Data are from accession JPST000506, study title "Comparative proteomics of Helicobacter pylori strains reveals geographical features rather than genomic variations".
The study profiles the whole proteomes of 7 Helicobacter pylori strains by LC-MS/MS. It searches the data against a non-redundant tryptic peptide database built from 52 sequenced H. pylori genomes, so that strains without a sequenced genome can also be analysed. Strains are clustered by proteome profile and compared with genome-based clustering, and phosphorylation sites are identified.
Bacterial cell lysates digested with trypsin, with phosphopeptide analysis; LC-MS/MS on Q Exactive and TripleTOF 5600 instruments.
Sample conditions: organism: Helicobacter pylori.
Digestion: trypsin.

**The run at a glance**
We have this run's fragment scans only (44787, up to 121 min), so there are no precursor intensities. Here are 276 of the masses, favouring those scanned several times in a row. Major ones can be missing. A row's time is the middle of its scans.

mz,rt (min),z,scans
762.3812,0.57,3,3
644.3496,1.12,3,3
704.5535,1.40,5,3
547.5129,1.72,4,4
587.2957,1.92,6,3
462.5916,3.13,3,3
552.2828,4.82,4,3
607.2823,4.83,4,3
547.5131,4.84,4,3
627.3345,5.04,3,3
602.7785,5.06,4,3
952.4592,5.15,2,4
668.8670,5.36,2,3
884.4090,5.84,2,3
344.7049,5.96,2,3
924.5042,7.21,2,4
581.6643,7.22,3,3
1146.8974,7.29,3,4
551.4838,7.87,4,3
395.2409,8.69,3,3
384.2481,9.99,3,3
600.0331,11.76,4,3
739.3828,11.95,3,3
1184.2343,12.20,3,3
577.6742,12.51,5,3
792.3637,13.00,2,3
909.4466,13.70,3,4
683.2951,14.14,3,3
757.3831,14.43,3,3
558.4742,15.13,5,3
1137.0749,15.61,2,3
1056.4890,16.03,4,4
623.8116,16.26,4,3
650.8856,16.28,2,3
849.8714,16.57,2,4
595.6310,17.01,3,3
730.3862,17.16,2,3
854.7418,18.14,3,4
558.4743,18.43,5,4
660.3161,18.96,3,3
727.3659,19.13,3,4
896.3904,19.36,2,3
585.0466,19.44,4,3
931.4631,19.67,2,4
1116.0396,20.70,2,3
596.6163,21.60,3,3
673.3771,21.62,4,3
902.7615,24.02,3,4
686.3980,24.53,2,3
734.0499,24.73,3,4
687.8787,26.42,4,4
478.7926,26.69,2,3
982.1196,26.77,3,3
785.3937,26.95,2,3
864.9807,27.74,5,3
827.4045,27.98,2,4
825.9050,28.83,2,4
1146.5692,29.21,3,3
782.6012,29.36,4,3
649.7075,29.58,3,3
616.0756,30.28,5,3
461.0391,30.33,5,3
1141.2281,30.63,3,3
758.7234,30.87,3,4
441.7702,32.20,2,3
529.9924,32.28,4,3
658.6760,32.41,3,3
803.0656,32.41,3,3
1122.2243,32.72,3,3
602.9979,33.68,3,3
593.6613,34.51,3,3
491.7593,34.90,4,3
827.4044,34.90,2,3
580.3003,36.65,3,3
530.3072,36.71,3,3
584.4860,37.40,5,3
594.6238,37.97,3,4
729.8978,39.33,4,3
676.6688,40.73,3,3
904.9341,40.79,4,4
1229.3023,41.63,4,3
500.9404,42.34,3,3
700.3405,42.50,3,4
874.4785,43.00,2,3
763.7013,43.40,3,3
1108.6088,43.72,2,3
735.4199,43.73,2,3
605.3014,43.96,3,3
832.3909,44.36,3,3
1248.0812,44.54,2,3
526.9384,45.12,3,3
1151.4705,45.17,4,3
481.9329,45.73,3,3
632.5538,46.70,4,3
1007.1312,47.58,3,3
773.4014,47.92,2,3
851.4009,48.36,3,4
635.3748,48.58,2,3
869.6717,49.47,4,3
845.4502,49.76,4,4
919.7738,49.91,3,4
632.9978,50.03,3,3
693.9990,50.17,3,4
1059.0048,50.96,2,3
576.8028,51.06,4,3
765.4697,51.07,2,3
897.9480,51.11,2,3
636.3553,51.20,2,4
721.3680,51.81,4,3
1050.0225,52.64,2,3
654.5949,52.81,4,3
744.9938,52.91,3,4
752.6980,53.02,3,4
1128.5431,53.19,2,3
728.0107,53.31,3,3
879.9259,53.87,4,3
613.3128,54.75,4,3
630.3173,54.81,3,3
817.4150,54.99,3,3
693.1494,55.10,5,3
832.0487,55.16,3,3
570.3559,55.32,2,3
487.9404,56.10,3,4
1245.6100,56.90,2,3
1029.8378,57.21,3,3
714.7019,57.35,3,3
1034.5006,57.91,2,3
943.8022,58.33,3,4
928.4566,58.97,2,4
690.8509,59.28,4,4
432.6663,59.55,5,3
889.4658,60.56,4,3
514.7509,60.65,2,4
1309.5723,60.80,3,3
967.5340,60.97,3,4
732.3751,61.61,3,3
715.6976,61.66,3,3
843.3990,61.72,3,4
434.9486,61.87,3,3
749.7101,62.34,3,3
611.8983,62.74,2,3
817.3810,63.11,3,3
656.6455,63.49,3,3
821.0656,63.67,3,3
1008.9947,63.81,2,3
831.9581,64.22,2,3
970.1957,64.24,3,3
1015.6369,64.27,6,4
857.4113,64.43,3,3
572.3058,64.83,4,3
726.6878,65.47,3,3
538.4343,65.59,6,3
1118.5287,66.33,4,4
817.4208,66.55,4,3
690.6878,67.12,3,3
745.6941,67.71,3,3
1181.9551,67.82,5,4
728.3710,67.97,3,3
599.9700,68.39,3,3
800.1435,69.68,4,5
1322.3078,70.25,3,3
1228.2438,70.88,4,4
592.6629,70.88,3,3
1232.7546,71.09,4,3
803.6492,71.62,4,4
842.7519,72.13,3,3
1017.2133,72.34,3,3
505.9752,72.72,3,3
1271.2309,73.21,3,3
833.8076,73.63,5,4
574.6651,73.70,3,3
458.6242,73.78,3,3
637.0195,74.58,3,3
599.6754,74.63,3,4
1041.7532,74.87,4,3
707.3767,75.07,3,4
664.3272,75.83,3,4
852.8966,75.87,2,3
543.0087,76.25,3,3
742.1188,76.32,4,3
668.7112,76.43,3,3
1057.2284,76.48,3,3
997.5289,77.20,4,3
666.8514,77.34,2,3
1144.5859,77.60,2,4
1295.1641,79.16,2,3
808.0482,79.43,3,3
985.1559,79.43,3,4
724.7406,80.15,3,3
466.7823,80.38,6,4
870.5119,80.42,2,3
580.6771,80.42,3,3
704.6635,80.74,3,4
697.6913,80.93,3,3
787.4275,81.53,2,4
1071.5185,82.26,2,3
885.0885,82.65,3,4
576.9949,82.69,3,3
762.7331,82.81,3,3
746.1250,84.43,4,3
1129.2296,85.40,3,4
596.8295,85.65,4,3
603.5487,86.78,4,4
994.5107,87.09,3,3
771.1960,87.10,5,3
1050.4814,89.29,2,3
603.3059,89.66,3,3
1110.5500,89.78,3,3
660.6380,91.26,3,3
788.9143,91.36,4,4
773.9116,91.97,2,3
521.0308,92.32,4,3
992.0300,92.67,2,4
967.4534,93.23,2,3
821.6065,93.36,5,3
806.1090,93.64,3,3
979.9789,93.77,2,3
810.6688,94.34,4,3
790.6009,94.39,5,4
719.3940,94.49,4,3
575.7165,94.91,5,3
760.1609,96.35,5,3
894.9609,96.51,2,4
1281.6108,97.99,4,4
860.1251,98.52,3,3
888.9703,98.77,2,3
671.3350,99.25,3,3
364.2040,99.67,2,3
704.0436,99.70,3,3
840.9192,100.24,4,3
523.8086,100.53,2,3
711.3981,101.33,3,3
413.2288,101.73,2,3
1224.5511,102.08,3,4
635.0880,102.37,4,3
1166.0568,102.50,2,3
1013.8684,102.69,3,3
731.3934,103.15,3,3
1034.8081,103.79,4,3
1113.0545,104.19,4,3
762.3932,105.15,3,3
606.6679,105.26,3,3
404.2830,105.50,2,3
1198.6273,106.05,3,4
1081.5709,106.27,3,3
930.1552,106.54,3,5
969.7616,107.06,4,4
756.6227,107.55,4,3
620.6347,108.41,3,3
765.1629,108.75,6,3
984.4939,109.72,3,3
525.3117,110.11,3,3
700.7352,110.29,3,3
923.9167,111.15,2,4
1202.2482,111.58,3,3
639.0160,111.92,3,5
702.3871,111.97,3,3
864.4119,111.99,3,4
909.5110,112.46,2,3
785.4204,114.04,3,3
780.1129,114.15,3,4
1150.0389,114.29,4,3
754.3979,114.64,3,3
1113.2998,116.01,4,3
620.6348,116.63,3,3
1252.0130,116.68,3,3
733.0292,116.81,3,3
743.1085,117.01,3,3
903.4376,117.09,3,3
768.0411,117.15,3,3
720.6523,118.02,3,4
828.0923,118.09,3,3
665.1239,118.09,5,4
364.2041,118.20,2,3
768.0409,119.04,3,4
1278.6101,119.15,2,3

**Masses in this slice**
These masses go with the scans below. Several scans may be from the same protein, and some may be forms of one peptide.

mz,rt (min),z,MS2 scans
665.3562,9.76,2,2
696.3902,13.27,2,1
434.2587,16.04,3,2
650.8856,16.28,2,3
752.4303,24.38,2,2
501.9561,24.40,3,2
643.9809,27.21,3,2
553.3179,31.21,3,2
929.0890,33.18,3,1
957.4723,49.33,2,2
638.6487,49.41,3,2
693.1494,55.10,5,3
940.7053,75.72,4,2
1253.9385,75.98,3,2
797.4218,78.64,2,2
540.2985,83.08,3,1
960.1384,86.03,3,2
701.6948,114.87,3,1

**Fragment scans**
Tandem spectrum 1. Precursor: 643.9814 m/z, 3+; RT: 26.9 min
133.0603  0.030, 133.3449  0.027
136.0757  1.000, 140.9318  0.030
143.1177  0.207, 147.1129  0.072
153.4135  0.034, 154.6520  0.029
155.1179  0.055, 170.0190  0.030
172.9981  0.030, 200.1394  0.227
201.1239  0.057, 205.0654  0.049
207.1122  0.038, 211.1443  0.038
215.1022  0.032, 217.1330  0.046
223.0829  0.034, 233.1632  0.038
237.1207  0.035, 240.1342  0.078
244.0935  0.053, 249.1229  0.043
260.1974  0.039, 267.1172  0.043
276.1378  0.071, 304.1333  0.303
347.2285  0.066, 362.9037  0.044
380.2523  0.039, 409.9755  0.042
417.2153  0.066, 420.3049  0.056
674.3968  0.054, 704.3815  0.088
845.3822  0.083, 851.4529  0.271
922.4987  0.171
Fragment matches: y1 at 147.1129, y2 at 260.1974, y3 at 347.2285, y6 at 704.3815, y7 at 851.4529, y8 at 922.4987, b2 at 205.0654, b3 at 304.1333, b4 at 417.2153, b8 at 845.3822, b3-CH4SO at 240.1342, a3 at 276.1378, int. LS at 201.1239, int. QD at 244.0935, imm Y at 136.0757
Match: M(+15.99)GVLGQDQYAFEDLSLK, probability 0.99

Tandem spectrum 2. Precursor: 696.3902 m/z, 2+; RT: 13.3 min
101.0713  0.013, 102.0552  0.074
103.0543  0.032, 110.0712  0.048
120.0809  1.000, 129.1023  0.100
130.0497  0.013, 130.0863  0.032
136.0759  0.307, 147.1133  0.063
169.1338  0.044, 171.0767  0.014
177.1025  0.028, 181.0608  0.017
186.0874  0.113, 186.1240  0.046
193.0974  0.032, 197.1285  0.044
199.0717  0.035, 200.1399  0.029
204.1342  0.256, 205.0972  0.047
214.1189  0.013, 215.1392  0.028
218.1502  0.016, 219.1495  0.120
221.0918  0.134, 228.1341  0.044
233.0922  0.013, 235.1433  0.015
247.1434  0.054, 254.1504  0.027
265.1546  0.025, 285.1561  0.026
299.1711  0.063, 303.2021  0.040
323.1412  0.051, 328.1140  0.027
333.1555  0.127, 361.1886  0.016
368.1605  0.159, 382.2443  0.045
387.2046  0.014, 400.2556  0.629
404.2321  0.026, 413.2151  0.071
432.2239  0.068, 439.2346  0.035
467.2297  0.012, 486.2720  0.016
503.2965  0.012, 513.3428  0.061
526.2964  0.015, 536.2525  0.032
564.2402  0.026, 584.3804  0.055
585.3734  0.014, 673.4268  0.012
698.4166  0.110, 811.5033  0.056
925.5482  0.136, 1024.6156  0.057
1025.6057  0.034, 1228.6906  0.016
Fragment matches: y1 at 147.1133, y2 at 204.1342, y3 at 303.2021, y4 at 400.2556, y5 at 513.3428, y6 at 584.3804, y7 at 698.4166, y8 at 811.5033, y9 at 925.5482, y10 at 1024.6156, b2 at 221.0918, b3 at 368.1605, b4 at 467.2297, y1-H2O at 129.1023, y1-NH3 at 130.0863, y2-H2O at 186.1240, y4-H2O at 382.2443, b5-NH3 at 564.2402, a2 at 193.0974, a4 at 439.2346, int. PV-CO at 169.1338, int. GF-CO at 177.1025, int. NA at 186.0874, int. PV at 197.1285, int. NL-CO at 200.1399, int. GF at 205.0972, int. VN at 214.1189, int. FV-CO at 219.1495, int. NL at 228.1341, int. FV at 247.1434, int. PVG at 254.1504, int. LNA at 299.1711, int. FVN at 361.1886, int. NLNA at 413.2151, imm F at 120.0809, imm Y at 136.0759, y10 iso1 at 1025.6057
Match: YGFVNLNALPVGK, probability 0.99

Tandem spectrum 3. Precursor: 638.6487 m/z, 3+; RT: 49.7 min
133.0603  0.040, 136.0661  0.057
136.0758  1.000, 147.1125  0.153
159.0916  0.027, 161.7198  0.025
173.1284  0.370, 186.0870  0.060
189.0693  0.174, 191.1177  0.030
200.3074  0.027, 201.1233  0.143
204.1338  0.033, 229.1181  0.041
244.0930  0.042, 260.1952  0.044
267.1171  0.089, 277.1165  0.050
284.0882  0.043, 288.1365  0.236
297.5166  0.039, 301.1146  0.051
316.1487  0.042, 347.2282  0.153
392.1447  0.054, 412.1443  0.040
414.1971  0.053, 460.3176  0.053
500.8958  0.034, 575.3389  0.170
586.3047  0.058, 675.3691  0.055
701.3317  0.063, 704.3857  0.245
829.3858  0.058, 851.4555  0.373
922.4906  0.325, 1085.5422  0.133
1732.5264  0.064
Against scan 1, this peptide measures about 16.00 Da lighter. Shared peaks include that scan's y1, y2, y3, y6, y7 and y8. Moved by the same mass: that scan's b2 to 189.0693, b3 to 288.1365, b8 to 829.3858.
Fragment matches: y1 at 147.1125, y2 at 260.1952, y3 at 347.2282, y4 at 460.3176, y5 at 575.3389, y6 at 704.3857, y7 at 851.4555, y8 at 922.4906, y9 at 1085.5422, b2 at 189.0693, b3 at 288.1365, b6 at 586.3047, b7 at 701.3317, b8 at 829.3858, int. LS-CO at 173.1284, int. GQ at 186.0870, int. LS at 201.1233, int. DL at 229.1181, int. QD at 244.0930, int. FE at 277.1165, int. GQD at 301.1146, int. DLS at 316.1487, int. FED at 392.1447, int. LGQD at 414.1971, imm Y at 136.0758
Match: MGVLGQDQYAFEDLSLK, probability 0.99

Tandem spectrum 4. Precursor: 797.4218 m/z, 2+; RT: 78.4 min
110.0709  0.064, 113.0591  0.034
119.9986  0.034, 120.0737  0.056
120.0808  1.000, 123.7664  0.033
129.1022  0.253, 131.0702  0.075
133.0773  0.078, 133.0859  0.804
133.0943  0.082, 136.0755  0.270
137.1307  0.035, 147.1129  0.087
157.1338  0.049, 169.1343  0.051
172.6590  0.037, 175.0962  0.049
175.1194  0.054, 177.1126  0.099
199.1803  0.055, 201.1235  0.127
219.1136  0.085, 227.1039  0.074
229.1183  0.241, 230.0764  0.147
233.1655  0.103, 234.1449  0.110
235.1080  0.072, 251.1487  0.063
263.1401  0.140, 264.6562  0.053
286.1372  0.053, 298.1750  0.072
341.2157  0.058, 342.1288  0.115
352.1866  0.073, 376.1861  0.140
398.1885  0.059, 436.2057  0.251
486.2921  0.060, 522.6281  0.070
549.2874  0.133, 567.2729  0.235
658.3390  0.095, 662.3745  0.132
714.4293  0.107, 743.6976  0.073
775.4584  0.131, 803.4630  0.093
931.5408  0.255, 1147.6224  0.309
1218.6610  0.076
Fragment matches: y1 at 147.1129, y2 at 234.1449, y4 at 436.2057, y5 at 549.2874, y6 at 662.3745, y7 at 775.4584, y9 at 931.5408, y11 at 1147.6224, y12 at 1218.6610, b2 at 229.1183, b3 at 376.1861, y1-H2O at 129.1022, a2 at 201.1235, int. FA at 219.1136, int. EGV at 286.1372, imm F at 120.0808
Match: LDFASEGVLLLSDSK, probability 0.50 / LDFASEGVLILSDSK, probability 0.50
These differ only by I and L, which have the same mass.

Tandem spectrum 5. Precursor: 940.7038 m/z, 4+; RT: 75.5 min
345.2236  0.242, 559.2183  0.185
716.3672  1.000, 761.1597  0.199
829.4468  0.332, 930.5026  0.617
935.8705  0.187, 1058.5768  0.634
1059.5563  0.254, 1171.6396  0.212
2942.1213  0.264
Fragment matches: y3 at 345.2236, y6 at 716.3672, y7 at 829.4468, y8 at 930.5026, y10 at 1171.6396, b5-NH3 at 559.2183
Match: NNPYSPQGIDTNYYLNQNSYNQIQTINQELGR, probability 0.55

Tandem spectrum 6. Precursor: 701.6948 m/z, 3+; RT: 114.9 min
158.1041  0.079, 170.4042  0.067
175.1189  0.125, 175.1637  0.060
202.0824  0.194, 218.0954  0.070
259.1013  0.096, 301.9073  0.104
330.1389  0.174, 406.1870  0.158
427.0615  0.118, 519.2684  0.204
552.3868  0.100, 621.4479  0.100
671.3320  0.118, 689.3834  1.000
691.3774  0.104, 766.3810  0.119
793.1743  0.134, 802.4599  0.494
Fragment matches: y1 at 175.1189, y3 at 406.1870, y4 at 519.2684, y6 at 689.3834, y7 at 802.4599, b2 at 202.0824, b3 at 259.1013, b4 at 330.1389, b7 at 671.3320
Match: NSGAILDIGSGC(+57.02)GVLGLLC(+57.02)AR, probability 0.90

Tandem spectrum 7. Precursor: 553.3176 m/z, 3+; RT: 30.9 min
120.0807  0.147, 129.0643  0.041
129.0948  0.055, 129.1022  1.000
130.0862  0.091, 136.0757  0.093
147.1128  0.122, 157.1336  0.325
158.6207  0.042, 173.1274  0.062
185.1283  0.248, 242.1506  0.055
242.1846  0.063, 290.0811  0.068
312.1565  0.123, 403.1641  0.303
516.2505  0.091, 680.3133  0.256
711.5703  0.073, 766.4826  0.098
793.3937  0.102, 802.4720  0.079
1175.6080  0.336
Fragment matches: y1 at 147.1128, y5 at 680.3133, y6 at 793.3937, y10 at 1175.6080, b2 at 185.1283, b3 at 242.1506, b8 at 766.4826, y1-H2O at 129.1022, y1-NH3 at 130.0862, a2 at 157.1336, int. AG at 129.0643, int. LK at 242.1846, int. C(+57.02)E at 290.0811, int. IC(+57.02)E at 403.1641, int. IC(+57.02)EI at 516.2505
Match: LAGLKPVSVIC(+57.02)EIMK, probability 0.99

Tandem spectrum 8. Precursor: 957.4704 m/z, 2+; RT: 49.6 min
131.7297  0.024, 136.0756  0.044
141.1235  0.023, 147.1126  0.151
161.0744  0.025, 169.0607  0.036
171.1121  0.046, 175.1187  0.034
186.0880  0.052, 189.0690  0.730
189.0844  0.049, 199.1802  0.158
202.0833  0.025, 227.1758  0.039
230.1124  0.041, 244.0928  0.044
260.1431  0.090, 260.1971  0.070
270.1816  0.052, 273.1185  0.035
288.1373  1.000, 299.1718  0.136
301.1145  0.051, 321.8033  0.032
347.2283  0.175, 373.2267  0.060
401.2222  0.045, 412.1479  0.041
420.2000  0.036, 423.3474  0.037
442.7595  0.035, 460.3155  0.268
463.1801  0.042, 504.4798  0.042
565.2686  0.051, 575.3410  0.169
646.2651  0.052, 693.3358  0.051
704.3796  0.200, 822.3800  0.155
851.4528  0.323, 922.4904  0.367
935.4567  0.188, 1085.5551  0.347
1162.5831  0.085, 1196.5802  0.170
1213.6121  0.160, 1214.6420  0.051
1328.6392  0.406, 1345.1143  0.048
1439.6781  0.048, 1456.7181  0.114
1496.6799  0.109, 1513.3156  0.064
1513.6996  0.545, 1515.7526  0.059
The same neutral mass as scan 3, in a different charge state and at about the same time. The peaks in common include scan 3's y2, y3, y4, y5, y6, y7, y8 and y9.
Fragment matches: y1 at 147.1126, y2 at 260.1971, y3 at 347.2283, y4 at 460.3155, y5 at 575.3410, y6 at 704.3796, y7 at 851.4528, y8 at 922.4904, y9 at 1085.5551, y10 at 1213.6121, y11 at 1328.6392, y12 at 1456.7181, y13 at 1513.6996, b2 at 189.0690, b3 at 288.1373, b4 at 401.2222, y10-NH3 at 1196.5802, y12-NH3 at 1439.6781, y13-NH3 at 1496.6799, a2 at 161.0744, a3 at 260.1431, a4 at 373.2267, int. LG at 171.1121, int. GQ at 186.0880, int. QD at 244.0928, int. GVL at 270.1816, int. LGQ at 299.1718, int. GQD at 301.1145, int. AFED at 463.1801, imm Y at 136.0756
Match: MGVLGQDQYAFEDLSLK, probability 0.99
Probably mixed in: IIGYENASLGTNSISNANLIEQFNER (3+), giving y1 at 175.1187, b2 at 227.1758, y4 at 565.2686, y5 at 693.3358, y6 at 822.3800, y7 at 935.4567, y9 at 1162.5831

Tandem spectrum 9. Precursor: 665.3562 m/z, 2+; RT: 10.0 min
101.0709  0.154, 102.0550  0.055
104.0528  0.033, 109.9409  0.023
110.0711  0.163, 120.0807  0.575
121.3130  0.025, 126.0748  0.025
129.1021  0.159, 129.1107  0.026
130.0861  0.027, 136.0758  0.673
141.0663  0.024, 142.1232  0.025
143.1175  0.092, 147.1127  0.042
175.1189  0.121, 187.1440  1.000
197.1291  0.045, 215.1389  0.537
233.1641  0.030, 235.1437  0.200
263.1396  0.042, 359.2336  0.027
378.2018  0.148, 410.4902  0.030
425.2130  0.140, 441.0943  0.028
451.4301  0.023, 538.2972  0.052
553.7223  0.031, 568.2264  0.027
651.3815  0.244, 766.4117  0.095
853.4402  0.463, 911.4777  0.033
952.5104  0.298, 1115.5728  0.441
Fragment matches: y1 at 175.1189, y3 at 425.2130, y4 at 538.2972, y5 at 651.3815, y6 at 766.4117, y7 at 853.4402, y8 at 952.5104, y9 at 1115.5728, b2 at 215.1389, b3 at 378.2018, b2-H2O at 197.1291, a2 at 187.1440, int. YV-CO at 235.1437, int. YV at 263.1396, imm R at 129.1107, imm Y at 136.0758
Match: TLYVSDLISYR, probability 0.99

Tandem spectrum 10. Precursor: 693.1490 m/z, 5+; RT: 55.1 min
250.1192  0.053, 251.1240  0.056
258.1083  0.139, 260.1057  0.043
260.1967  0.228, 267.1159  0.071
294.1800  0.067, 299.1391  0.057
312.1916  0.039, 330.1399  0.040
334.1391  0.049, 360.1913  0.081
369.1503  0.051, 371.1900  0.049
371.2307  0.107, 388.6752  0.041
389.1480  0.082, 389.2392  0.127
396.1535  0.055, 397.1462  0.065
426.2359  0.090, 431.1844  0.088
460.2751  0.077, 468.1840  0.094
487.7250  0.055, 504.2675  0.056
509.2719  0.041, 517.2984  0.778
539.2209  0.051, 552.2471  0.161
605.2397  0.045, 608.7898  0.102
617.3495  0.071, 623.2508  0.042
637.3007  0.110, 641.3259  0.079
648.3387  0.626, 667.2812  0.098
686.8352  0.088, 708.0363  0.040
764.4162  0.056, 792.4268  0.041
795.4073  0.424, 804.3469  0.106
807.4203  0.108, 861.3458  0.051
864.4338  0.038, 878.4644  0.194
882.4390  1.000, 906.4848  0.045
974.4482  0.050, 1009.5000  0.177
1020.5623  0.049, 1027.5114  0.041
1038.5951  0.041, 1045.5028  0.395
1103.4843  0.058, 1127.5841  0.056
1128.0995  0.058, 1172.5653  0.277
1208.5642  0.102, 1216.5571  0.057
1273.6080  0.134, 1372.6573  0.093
Fragment matches: y2 at 260.1967, y3 at 389.2392, y4 at 460.2751, y5 at 517.2984, y6 at 648.3387, y7 at 795.4073, y8 at 882.4390, y9 at 1045.5028, y10 at 1208.5642, y29⁵⁺ at 641.3259, b4 at 397.1462, b5 at 468.1840, b6 at 539.2209, b7 at 667.2812, b7²⁺ at 334.1391, b8 at 804.3469, b9²⁺ at 431.1844, b10 at 974.4482, b10²⁺ at 487.7250, b11 at 1103.4843, b11²⁺ at 552.2471, b12²⁺ at 608.7898, b13²⁺ at 637.3007, b14 at 1372.6573, b14²⁺ at 686.8352, b16²⁺ at 807.4203, b22²⁺ at 1127.5841, y3-H2O at 371.2307, y8-H2O at 864.4338, a4 at 369.1503, int. GAE at 258.1083, int. MGA at 260.1057, int. IPT-H2O at 294.1800, int. IPT at 312.1916, int. NTN at 330.1399, int. GAEL at 371.1900, int. MGAE at 389.1480, int. PTIN at 426.2359, b22²⁺ iso1 at 1128.0995
Match: GSDHAAQHGIELGVKIPTINTNYYSFMGAELK, probability 0.99

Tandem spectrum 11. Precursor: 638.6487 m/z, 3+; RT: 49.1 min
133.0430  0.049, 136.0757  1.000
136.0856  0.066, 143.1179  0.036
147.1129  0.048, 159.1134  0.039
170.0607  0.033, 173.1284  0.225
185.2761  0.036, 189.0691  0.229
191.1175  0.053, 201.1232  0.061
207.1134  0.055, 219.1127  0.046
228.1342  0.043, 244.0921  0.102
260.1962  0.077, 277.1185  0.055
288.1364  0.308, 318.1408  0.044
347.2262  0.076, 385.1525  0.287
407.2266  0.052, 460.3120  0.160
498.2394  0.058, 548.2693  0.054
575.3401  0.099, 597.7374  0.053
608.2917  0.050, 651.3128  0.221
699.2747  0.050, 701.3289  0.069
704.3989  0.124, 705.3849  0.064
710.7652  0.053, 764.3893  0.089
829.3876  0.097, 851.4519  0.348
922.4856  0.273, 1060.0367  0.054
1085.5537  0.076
The same precursor as scan 3. Recurring here: scan 3's y1, y2, y3, y4, y5, y7, y8 and y9.
Fragment matches: y1 at 147.1129, y2 at 260.1962, y3 at 347.2262, y4 at 460.3120, y5 at 575.3401, y7 at 851.4519, y8 at 922.4856, y9 at 1085.5537, b2 at 189.0691, b3 at 288.1364, b7 at 701.3289, b8 at 829.3876, int. LS-CO at 173.1284, int. AF-CO at 191.1175, int. LS at 201.1232, int. AF at 219.1127, int. QD at 244.0921, int. FE at 277.1185, imm Y at 136.0757
Match: MGVLGQDQYAFEDLSLK, probability 0.99

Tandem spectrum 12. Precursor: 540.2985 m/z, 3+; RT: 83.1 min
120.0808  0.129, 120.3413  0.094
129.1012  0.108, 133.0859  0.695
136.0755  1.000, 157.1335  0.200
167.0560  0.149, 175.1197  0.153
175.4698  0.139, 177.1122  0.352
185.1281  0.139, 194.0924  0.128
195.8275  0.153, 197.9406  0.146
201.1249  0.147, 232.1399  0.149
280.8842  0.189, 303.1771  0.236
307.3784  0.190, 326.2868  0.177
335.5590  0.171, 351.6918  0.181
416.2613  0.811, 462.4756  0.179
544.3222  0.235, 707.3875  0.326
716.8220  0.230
Fragment matches: y1 at 175.1197, y2 at 232.1399, y3 at 303.1771, y4 at 416.2613, y5 at 544.3222, y6 at 707.3875, b2 at 185.1281, a2 at 157.1335, int. SL at 201.1249, imm Y at 136.0755
Match: ALEEGVSLLYQIAGR, probability 0.99

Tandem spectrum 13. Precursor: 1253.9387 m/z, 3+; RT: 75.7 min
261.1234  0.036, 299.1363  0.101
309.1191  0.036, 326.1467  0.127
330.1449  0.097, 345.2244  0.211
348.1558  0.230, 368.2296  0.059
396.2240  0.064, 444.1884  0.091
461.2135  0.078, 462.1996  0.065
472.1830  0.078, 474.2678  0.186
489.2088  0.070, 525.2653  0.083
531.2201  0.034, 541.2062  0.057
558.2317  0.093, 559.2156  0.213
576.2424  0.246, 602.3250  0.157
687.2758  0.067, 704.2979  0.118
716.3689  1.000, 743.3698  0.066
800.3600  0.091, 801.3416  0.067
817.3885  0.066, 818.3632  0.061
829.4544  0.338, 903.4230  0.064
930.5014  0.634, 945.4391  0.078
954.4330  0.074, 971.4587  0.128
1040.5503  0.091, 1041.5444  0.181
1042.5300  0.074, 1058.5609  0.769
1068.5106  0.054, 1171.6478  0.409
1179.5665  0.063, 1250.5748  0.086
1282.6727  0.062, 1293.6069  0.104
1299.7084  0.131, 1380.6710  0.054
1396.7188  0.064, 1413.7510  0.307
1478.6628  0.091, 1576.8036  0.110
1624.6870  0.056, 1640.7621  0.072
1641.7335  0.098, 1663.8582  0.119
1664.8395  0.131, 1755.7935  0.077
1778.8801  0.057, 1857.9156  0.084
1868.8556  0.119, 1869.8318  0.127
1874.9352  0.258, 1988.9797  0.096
Fragment matches: y3 at 345.2244, y4 at 474.2678, y5 at 602.3250, y6 at 716.3689, y7 at 829.4544, y8 at 930.5014, y9 at 1058.5609, y10 at 1171.6478, y11 at 1299.7084, y12 at 1413.7510, y13 at 1576.8036, y14 at 1663.8582, b3 at 326.1467, b4 at 489.2088, b5 at 576.2424, b9 at 971.4587, y9-H2O at 1040.5503, y9-NH3 at 1041.5444, y11-NH3 at 1282.6727, y12-NH3 at 1396.7188, b3-NH3 at 309.1191, b4-NH3 at 472.1830, b5-H2O at 558.2317, b5-NH3 at 559.2156, b9-NH3 at 954.4330, a4 at 461.2135, int. PY at 261.1234, int. QNS at 330.1449, int. PYS at 348.1558, int. PQGI at 396.2240, int. NQNS at 444.1884, int. NPYS at 462.1996, y14 iso1 at 1664.8395
Match: NNPYSPQGIDTNYYLNQNSYNQIQTINQELGR, probability 0.90

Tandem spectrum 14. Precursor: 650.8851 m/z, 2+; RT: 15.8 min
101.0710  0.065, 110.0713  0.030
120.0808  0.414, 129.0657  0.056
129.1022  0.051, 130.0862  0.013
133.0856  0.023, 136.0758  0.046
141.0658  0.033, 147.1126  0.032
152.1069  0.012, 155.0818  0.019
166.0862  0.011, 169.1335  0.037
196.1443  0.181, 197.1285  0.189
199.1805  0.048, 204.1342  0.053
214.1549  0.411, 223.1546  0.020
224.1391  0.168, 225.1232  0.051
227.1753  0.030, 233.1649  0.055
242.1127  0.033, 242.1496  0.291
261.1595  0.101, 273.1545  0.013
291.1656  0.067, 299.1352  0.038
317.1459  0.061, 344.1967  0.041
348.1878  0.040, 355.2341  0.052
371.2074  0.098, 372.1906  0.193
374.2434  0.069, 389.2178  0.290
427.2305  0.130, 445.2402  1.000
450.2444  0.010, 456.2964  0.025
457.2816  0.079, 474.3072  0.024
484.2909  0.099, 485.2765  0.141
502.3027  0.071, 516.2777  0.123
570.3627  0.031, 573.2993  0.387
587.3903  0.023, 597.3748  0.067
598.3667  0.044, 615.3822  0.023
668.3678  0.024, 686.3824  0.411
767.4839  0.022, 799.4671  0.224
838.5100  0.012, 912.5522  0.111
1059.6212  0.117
Fragment matches: y1 at 147.1126, y2 at 204.1342, y3 at 291.1656, y4 at 348.1878, y5 at 445.2402, y6 at 516.2777, y7 at 573.2993, y8 at 686.3824, y9 at 799.4671, y10 at 912.5522, y11 at 1059.6212, b2 at 242.1496, b3 at 389.2178, b4 at 502.3027, b5 at 615.3822, y1-H2O at 129.1022, y1-NH3 at 130.0862, y3-H2O at 273.1545, y5-H2O at 427.2305, y8-H2O at 668.3678, b2-H2O at 224.1391, b2-NH3 at 225.1232, b3-H2O at 371.2074, b3-NH3 at 372.1906, b4-H2O at 484.2909, b4-NH3 at 485.2765, b5-H2O at 597.3748, b7-H2O at 767.4839, a1 at 101.0710, a2 at 214.1549, a4 at 474.3072, a5 at 587.3903, int. GA at 129.0657, int. PG at 155.0818, int. LI-CO at 199.1805, int. LI at 227.1753, int. LF-CO at 233.1649, int. PGS at 242.1127, int. LF at 261.1595, int. PGSG at 299.1352, int. IIGA at 355.2341, int. LFL at 374.2434, imm F at 120.0808
Match: QLFLIIGAPGSGK, probability 0.99

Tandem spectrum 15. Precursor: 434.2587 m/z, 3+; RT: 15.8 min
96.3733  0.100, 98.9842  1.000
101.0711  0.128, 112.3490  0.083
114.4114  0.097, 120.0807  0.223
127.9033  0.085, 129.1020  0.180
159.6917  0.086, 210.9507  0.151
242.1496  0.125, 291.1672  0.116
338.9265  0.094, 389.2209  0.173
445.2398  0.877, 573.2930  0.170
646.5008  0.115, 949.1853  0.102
The same neutral mass as scan 14, in a different charge state and at about the same time. Recurring here: scan 14's b2, b3, y3, y5 and y7.
Fragment matches: y3 at 291.1672, y5 at 445.2398, y7 at 573.2930, b2 at 242.1496, b3 at 389.2209, y1-H2O at 129.1020, a1 at 101.0711, imm F at 120.0807
Match: QLFLIIGAPGSGK, probability 0.90

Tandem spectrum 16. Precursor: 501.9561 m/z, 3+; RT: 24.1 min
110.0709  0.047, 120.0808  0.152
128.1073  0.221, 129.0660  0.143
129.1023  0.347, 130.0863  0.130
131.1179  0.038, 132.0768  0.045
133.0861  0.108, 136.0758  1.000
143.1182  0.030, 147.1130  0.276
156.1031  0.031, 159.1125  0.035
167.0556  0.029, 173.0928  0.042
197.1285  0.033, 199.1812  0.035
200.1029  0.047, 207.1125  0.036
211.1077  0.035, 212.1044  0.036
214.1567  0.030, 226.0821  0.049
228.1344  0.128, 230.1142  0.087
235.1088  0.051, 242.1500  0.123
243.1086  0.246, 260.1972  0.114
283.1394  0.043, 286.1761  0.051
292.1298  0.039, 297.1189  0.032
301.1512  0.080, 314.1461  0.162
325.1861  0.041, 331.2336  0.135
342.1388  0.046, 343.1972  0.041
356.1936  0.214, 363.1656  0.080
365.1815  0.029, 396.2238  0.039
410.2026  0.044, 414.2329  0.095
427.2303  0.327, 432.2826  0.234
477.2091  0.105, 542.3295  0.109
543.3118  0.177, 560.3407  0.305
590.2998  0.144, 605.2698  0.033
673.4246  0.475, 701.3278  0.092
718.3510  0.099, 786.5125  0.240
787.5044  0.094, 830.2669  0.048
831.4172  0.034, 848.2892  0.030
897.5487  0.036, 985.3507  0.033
Fragment matches: y1 at 147.1130, y2 at 260.1972, y3 at 331.2336, y4 at 432.2826, y5 at 560.3407, y6 at 673.4246, y7 at 786.5125, b2 at 228.1344, b3 at 356.1936, b4 at 427.2303, b5 at 590.2998, b6 at 718.3510, y1-H2O at 129.1023, y1-NH3 at 130.0863, y5-H2O at 542.3295, y5-NH3 at 543.3118, y8-NH3 at 897.5487, b2-NH3 at 211.1077, b4-NH3 at 410.2026, b6-NH3 at 701.3278, int. TA at 173.0928, int. QA at 200.1029, int. AY-CO at 207.1125, int. QT-H2O at 212.1044, int. QI-CO at 214.1567, int. QT at 230.1142, int. AY at 235.1088, int. QI at 242.1500, int. NQ at 243.1086, int. QTA-H2O at 283.1394, int. TAL at 286.1761, int. YQ at 292.1298, int. QTA at 301.1512, int. NQA at 314.1461, int. LQT-H2O at 325.1861, int. LQT at 343.1972, int. QAY at 363.1656, int. LQTA at 414.2329, int. NQAY at 477.2091, imm Y at 136.0758, y7 iso1 at 787.5044
Match: LNQAYQILQTALK, probability 0.80 / INQAYQILQTALK, probability 0.20
These differ only by I and L, which have the same mass.

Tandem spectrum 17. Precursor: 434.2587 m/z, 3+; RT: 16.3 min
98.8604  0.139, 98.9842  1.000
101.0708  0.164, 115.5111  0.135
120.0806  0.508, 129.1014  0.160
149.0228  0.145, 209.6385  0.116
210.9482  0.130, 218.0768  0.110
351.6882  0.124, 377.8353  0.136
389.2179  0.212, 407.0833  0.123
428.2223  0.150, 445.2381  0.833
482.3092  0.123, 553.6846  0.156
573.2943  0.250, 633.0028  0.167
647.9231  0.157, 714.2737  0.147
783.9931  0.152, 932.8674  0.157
Same precursor as scan 15. Shared peaks include scan 15's b3, y5 and y7.
Fragment matches: y5 at 445.2381, y7 at 573.2943, b3 at 389.2179, y1-H2O at 129.1014, y5-NH3 at 428.2223, a1 at 101.0708, imm F at 120.0806
Match: QLFLIIGAPGSGK, probability 0.90

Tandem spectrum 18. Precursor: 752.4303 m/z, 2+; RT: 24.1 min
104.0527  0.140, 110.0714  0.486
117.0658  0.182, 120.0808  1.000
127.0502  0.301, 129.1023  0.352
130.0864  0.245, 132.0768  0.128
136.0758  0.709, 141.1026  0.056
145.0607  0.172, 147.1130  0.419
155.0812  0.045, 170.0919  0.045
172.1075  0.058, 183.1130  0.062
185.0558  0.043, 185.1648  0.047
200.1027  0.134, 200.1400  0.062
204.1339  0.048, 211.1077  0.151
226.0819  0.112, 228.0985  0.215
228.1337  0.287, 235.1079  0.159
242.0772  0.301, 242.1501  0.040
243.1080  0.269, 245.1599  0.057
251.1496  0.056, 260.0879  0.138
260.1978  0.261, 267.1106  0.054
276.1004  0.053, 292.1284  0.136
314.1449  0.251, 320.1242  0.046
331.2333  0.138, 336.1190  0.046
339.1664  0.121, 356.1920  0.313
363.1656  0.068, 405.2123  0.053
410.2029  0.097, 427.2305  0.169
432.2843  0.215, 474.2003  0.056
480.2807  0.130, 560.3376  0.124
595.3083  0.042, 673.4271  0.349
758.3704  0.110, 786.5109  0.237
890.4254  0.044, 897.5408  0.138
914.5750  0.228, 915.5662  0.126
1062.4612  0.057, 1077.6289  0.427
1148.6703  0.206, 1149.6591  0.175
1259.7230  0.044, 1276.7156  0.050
Fragment matches: y1 at 147.1130, y2 at 260.1978, y3 at 331.2333, y4 at 432.2843, y5 at 560.3376, y6 at 673.4271, y7 at 786.5109, y8 at 914.5750, y9 at 1077.6289, y10 at 1148.6703, y11 at 1276.7156, b2 at 228.1337, b3 at 356.1920, b4 at 427.2305, y1-H2O at 129.1023, y1-NH3 at 130.0864, y8-NH3 at 897.5408, y11-NH3 at 1259.7230, b2-NH3 at 211.1077, b3-NH3 at 339.1664, b4-NH3 at 410.2029, a2 at 200.1400, int. QA-CO at 172.1075, int. QA at 200.1027, int. AY at 235.1079, int. QI at 242.1501, int. NQ at 243.1080, int. YQ at 292.1284, int. NQA at 314.1449, int. QAY at 363.1656, int. YQI at 405.2123, imm Y at 136.0758, y8 iso1 at 915.5662, y10 iso1 at 1149.6591
Match: LNQAYQILQTALK, probability 0.80 / INQAYQILQTALK, probability 0.20
These differ only by I and L, which have the same mass.

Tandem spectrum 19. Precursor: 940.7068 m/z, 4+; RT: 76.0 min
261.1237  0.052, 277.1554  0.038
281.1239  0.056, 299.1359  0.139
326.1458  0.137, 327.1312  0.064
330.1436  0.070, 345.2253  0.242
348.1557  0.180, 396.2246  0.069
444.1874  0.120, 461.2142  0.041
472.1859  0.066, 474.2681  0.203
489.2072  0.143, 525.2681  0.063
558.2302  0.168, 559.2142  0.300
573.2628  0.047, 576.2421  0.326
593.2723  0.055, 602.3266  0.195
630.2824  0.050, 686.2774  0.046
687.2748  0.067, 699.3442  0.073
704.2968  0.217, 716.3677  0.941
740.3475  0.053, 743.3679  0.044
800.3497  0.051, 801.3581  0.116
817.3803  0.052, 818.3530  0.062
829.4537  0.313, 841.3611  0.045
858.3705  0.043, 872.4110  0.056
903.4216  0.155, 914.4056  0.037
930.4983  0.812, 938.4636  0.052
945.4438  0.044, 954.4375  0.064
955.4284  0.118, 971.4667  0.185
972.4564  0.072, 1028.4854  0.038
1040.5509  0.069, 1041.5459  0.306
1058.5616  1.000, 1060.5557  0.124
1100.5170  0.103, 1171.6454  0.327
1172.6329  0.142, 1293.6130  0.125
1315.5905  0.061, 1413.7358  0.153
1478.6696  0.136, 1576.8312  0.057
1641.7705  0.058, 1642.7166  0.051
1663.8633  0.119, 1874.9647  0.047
Fragment matches: y3 at 345.2253, y4 at 474.2681, y5 at 602.3266, y6 at 716.3677, y7 at 829.4537, y8 at 930.4983, y9 at 1058.5616, b3 at 326.1458, b4 at 489.2072, b5 at 576.2421, b7 at 801.3581, b8 at 858.3705, b9 at 971.4667, b10 at 1100.5170, b12 at 1315.5905, b13 at 1478.6696, y6-NH3 at 699.3442, y9-H2O at 1040.5509, y9-NH3 at 1041.5459, b4-NH3 at 472.1859, b5-H2O at 558.2302, b5-NH3 at 559.2142, b8-NH3 at 841.3611, b9-NH3 at 954.4375, a4 at 461.2142, int. PY at 261.1237, int. YL at 277.1554, int. YY-CO at 299.1359, int. YY at 327.1312, int. QNS at 330.1436, int. PYS at 348.1557, int. PQGI at 396.2246, int. NQNS at 444.1874, int. PQGIE at 525.2681, int. PYSPQ at 573.2628, int. PYSPQG at 630.2824, b9 iso1 at 972.4564
Match: NNPYSPQGIETNYYLNQNSYNQVQTINQELGR, probability 0.90

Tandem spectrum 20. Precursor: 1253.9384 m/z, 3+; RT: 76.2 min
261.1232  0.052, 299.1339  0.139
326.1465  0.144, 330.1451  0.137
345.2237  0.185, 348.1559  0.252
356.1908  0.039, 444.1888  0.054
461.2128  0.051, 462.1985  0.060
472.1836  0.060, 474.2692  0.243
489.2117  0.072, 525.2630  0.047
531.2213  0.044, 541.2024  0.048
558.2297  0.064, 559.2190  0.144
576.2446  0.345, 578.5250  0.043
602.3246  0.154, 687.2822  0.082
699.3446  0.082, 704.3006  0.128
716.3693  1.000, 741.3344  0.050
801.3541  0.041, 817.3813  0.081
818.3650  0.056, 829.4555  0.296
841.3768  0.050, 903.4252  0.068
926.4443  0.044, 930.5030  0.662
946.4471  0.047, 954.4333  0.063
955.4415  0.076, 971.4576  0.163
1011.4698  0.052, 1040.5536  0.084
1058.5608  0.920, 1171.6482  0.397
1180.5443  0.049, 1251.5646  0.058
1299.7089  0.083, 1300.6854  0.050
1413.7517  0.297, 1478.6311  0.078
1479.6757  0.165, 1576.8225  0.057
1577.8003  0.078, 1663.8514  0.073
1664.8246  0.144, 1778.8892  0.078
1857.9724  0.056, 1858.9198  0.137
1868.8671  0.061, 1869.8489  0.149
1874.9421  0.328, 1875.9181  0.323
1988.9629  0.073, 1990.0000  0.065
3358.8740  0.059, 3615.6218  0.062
The same precursor as scan 13. The peaks in common include scan 13's y7, y8, y9, y10, y11, y12, y13 and y14.
Fragment matches: y3 at 345.2237, y4 at 474.2692, y5 at 602.3246, y6 at 716.3693, y7 at 829.4555, y8 at 930.5030, y9 at 1058.5608, y10 at 1171.6482, y11 at 1299.7089, y12 at 1413.7517, y13 at 1576.8225, y14 at 1663.8514, b3 at 326.1465, b4 at 489.2117, b5 at 576.2446, b7 at 801.3541, b9 at 971.4576, y6-NH3 at 699.3446, y9-H2O at 1040.5536, b4-NH3 at 472.1836, b5-H2O at 558.2297, b5-NH3 at 559.2190, b9-NH3 at 954.4333, a4 at 461.2128, int. PY at 261.1232, int. QNS at 330.1451, int. PYS at 348.1559, int. LNQ at 356.1908, int. NQNS at 444.1888, int. NPYS at 462.1985, b9-NH3 iso1 at 955.4415, y13 iso1 at 1577.8003
Match: NNPYSPQGIDTNYYLNQNSYNQIQTINQELGR, probability 0.90

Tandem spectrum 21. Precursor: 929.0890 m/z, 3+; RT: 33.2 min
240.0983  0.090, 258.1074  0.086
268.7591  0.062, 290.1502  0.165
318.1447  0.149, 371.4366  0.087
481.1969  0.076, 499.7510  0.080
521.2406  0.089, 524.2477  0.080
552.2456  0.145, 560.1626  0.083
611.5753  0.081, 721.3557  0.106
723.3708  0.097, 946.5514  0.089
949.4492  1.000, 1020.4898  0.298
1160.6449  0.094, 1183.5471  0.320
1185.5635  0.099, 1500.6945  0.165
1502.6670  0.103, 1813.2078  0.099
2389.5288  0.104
Fragment matches: y4 at 521.2406, y6 at 721.3557, y8 at 949.4492, y9 at 1020.4898, y10 at 1183.5471, y13 at 1500.6945, b3-H2O at 258.1074, int. PGY at 318.1447, int. PGYYA at 552.2456
Match: STSITC(+57.02)SLNGYTPGYYAPMSIENMK, probability 0.90

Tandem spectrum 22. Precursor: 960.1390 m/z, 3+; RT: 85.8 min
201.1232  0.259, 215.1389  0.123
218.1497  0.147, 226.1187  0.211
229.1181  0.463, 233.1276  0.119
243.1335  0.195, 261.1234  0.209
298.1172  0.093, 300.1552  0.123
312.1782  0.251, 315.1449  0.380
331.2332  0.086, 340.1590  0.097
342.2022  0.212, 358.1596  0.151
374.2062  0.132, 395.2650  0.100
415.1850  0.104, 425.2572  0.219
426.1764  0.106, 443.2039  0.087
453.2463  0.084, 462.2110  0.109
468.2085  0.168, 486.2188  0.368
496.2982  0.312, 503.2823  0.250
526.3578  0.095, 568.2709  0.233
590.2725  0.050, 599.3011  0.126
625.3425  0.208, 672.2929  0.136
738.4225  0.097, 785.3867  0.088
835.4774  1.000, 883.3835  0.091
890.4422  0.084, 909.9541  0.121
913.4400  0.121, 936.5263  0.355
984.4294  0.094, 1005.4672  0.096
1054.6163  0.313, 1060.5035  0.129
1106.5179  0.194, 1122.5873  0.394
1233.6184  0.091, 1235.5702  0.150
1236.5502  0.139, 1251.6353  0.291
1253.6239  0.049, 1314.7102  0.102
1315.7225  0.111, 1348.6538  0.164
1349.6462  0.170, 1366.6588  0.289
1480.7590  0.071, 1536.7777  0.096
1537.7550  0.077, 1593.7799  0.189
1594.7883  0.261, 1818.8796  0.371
Fragment matches: y2 at 312.1782, y3 at 425.2572, y4 at 496.2982, y5 at 625.3425, y6 at 738.4225, y7 at 835.4774, y8 at 936.5263, y10 at 1122.5873, y11 at 1251.6353, y12 at 1366.6588, y14 at 1536.7777, y15 at 1593.7799, y17 at 1818.8796, y17²⁺ at 909.9541, b2 at 229.1181, b3 at 342.2022, b6 at 599.3011, b7 at 785.3867, b8 at 913.4400, b9 at 1060.5035, y11-H2O at 1233.6184, y12-H2O at 1348.6538, y12-NH3 at 1349.6462, a2 at 201.1232, int. IE-CO at 215.1389, int. PQ at 226.1187, int. IE at 243.1335, int. IEG at 300.1552, int. WQ at 315.1449, int. PQGG at 340.1590, int. DIE at 358.1596, int. DIEG at 415.1850, int. GAWQ at 443.2039, int. PQGGI at 453.2463, int. WQF at 462.2110, int. PQGGID at 568.2709, y15 iso1 at 1594.7883
Match: IDIEGAWQFPQGGIDEGETPLEALHR, probability 0.99

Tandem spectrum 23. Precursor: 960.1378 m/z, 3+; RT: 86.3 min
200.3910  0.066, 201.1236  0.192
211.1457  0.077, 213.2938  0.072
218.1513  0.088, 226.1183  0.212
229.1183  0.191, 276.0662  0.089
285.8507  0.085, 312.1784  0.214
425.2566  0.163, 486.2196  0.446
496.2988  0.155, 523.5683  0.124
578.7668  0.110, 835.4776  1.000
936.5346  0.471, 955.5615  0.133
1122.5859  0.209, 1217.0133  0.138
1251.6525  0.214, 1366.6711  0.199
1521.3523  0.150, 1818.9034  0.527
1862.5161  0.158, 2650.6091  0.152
The same precursor as scan 22. Shared peaks include scan 22's y3, y4, y7, y8, y10, y11, y12 and y17.
Fragment matches: y2 at 312.1784, y3 at 425.2566, y4 at 496.2988, y7 at 835.4776, y8 at 936.5346, y10 at 1122.5859, y11 at 1251.6525, y12 at 1366.6711, y17 at 1818.9034, b2 at 229.1183, a2 at 201.1236, int. PL at 211.1457, int. PQ at 226.1183
Match: IDIEGAWQFPQGGIDEGETPLEALHR, probability 0.90

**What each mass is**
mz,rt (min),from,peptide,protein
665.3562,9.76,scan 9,TLYVSDLISYR,ribB
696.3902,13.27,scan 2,YGFVNLNALPVGK,HP_1459 (or a close relative)
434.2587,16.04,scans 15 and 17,QLFLIIGAPGSGK,adk
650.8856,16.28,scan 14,QLFLIIGAPGSGK,adk
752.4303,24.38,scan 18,LNQAYQILQTALK (I or L uncertain),babB
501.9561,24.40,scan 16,LNQAYQILQTALK (I or L uncertain),babB
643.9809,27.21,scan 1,M(+15.99)GVLGQDQYAFEDLSLK,Probable ATP-binding protein YbiT (A0AAE7AQJ0)
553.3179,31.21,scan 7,LAGLKPVSVIC(+57.02)EIMK,ribB
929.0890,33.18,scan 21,STSITC(+57.02)SLNGYTPGYYAPMSIENMK,a variant or close relative of babB
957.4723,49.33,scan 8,MGVLGQDQYAFEDLSLK,Probable ATP-binding protein YbiT (A0AAE7AQJ0)
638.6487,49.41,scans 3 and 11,MGVLGQDQYAFEDLSLK,Probable ATP-binding protein YbiT (A0AAE7AQJ0)
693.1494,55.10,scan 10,GSDHAAQHGIELGVKIPTINTNYYSFMGAELK,babB
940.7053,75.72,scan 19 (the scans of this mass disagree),NNPYSPQGIETNYYLNQNSYNQVQTINQELGR,babB
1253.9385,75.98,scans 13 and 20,NNPYSPQGIDTNYYLNQNSYNQIQTINQELGR,-
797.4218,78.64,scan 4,LDFASEGVLLLSDSK (I or L uncertain),HP_1459 (or a close relative)
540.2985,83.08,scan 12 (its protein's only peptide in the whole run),ALEEGVSLLYQIAGR,priA (rests on one peptide)
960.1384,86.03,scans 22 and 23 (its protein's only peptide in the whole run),IDIEGAWQFPQGGIDEGETPLEALHR,rppH (rests on one peptide)
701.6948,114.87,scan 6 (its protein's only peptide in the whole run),NSGAILDIGSGC(+57.02)GVLGLLC(+57.02)AR,tRNA1(Val) (Adenine(37)-N6)-methyltransferase (A0AAW9KTC4) (rests on one peptide)

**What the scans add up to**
- Scans 2 and 4: 2 peptides of Uncharacterized RNA pseudouridine synthase HP_1459 (HP_1459, P55986). These scans cover residues 107-121 and 225-237 of its 262 residues. Each could also come from a close relative.
- Scans 7 and 9: 2 peptides of 3,4-dihydroxy-2-butanone 4-phosphate synthase (ribB, O25484). These scans cover residues 152-166 and 190-200 of its 344 residues.
- Scans 10, 16, 18, 19 and 21: 4 peptides of Adhesin-binding fucosylated histo-blood group antigen (babB, Q7WV71) or of its close relatives.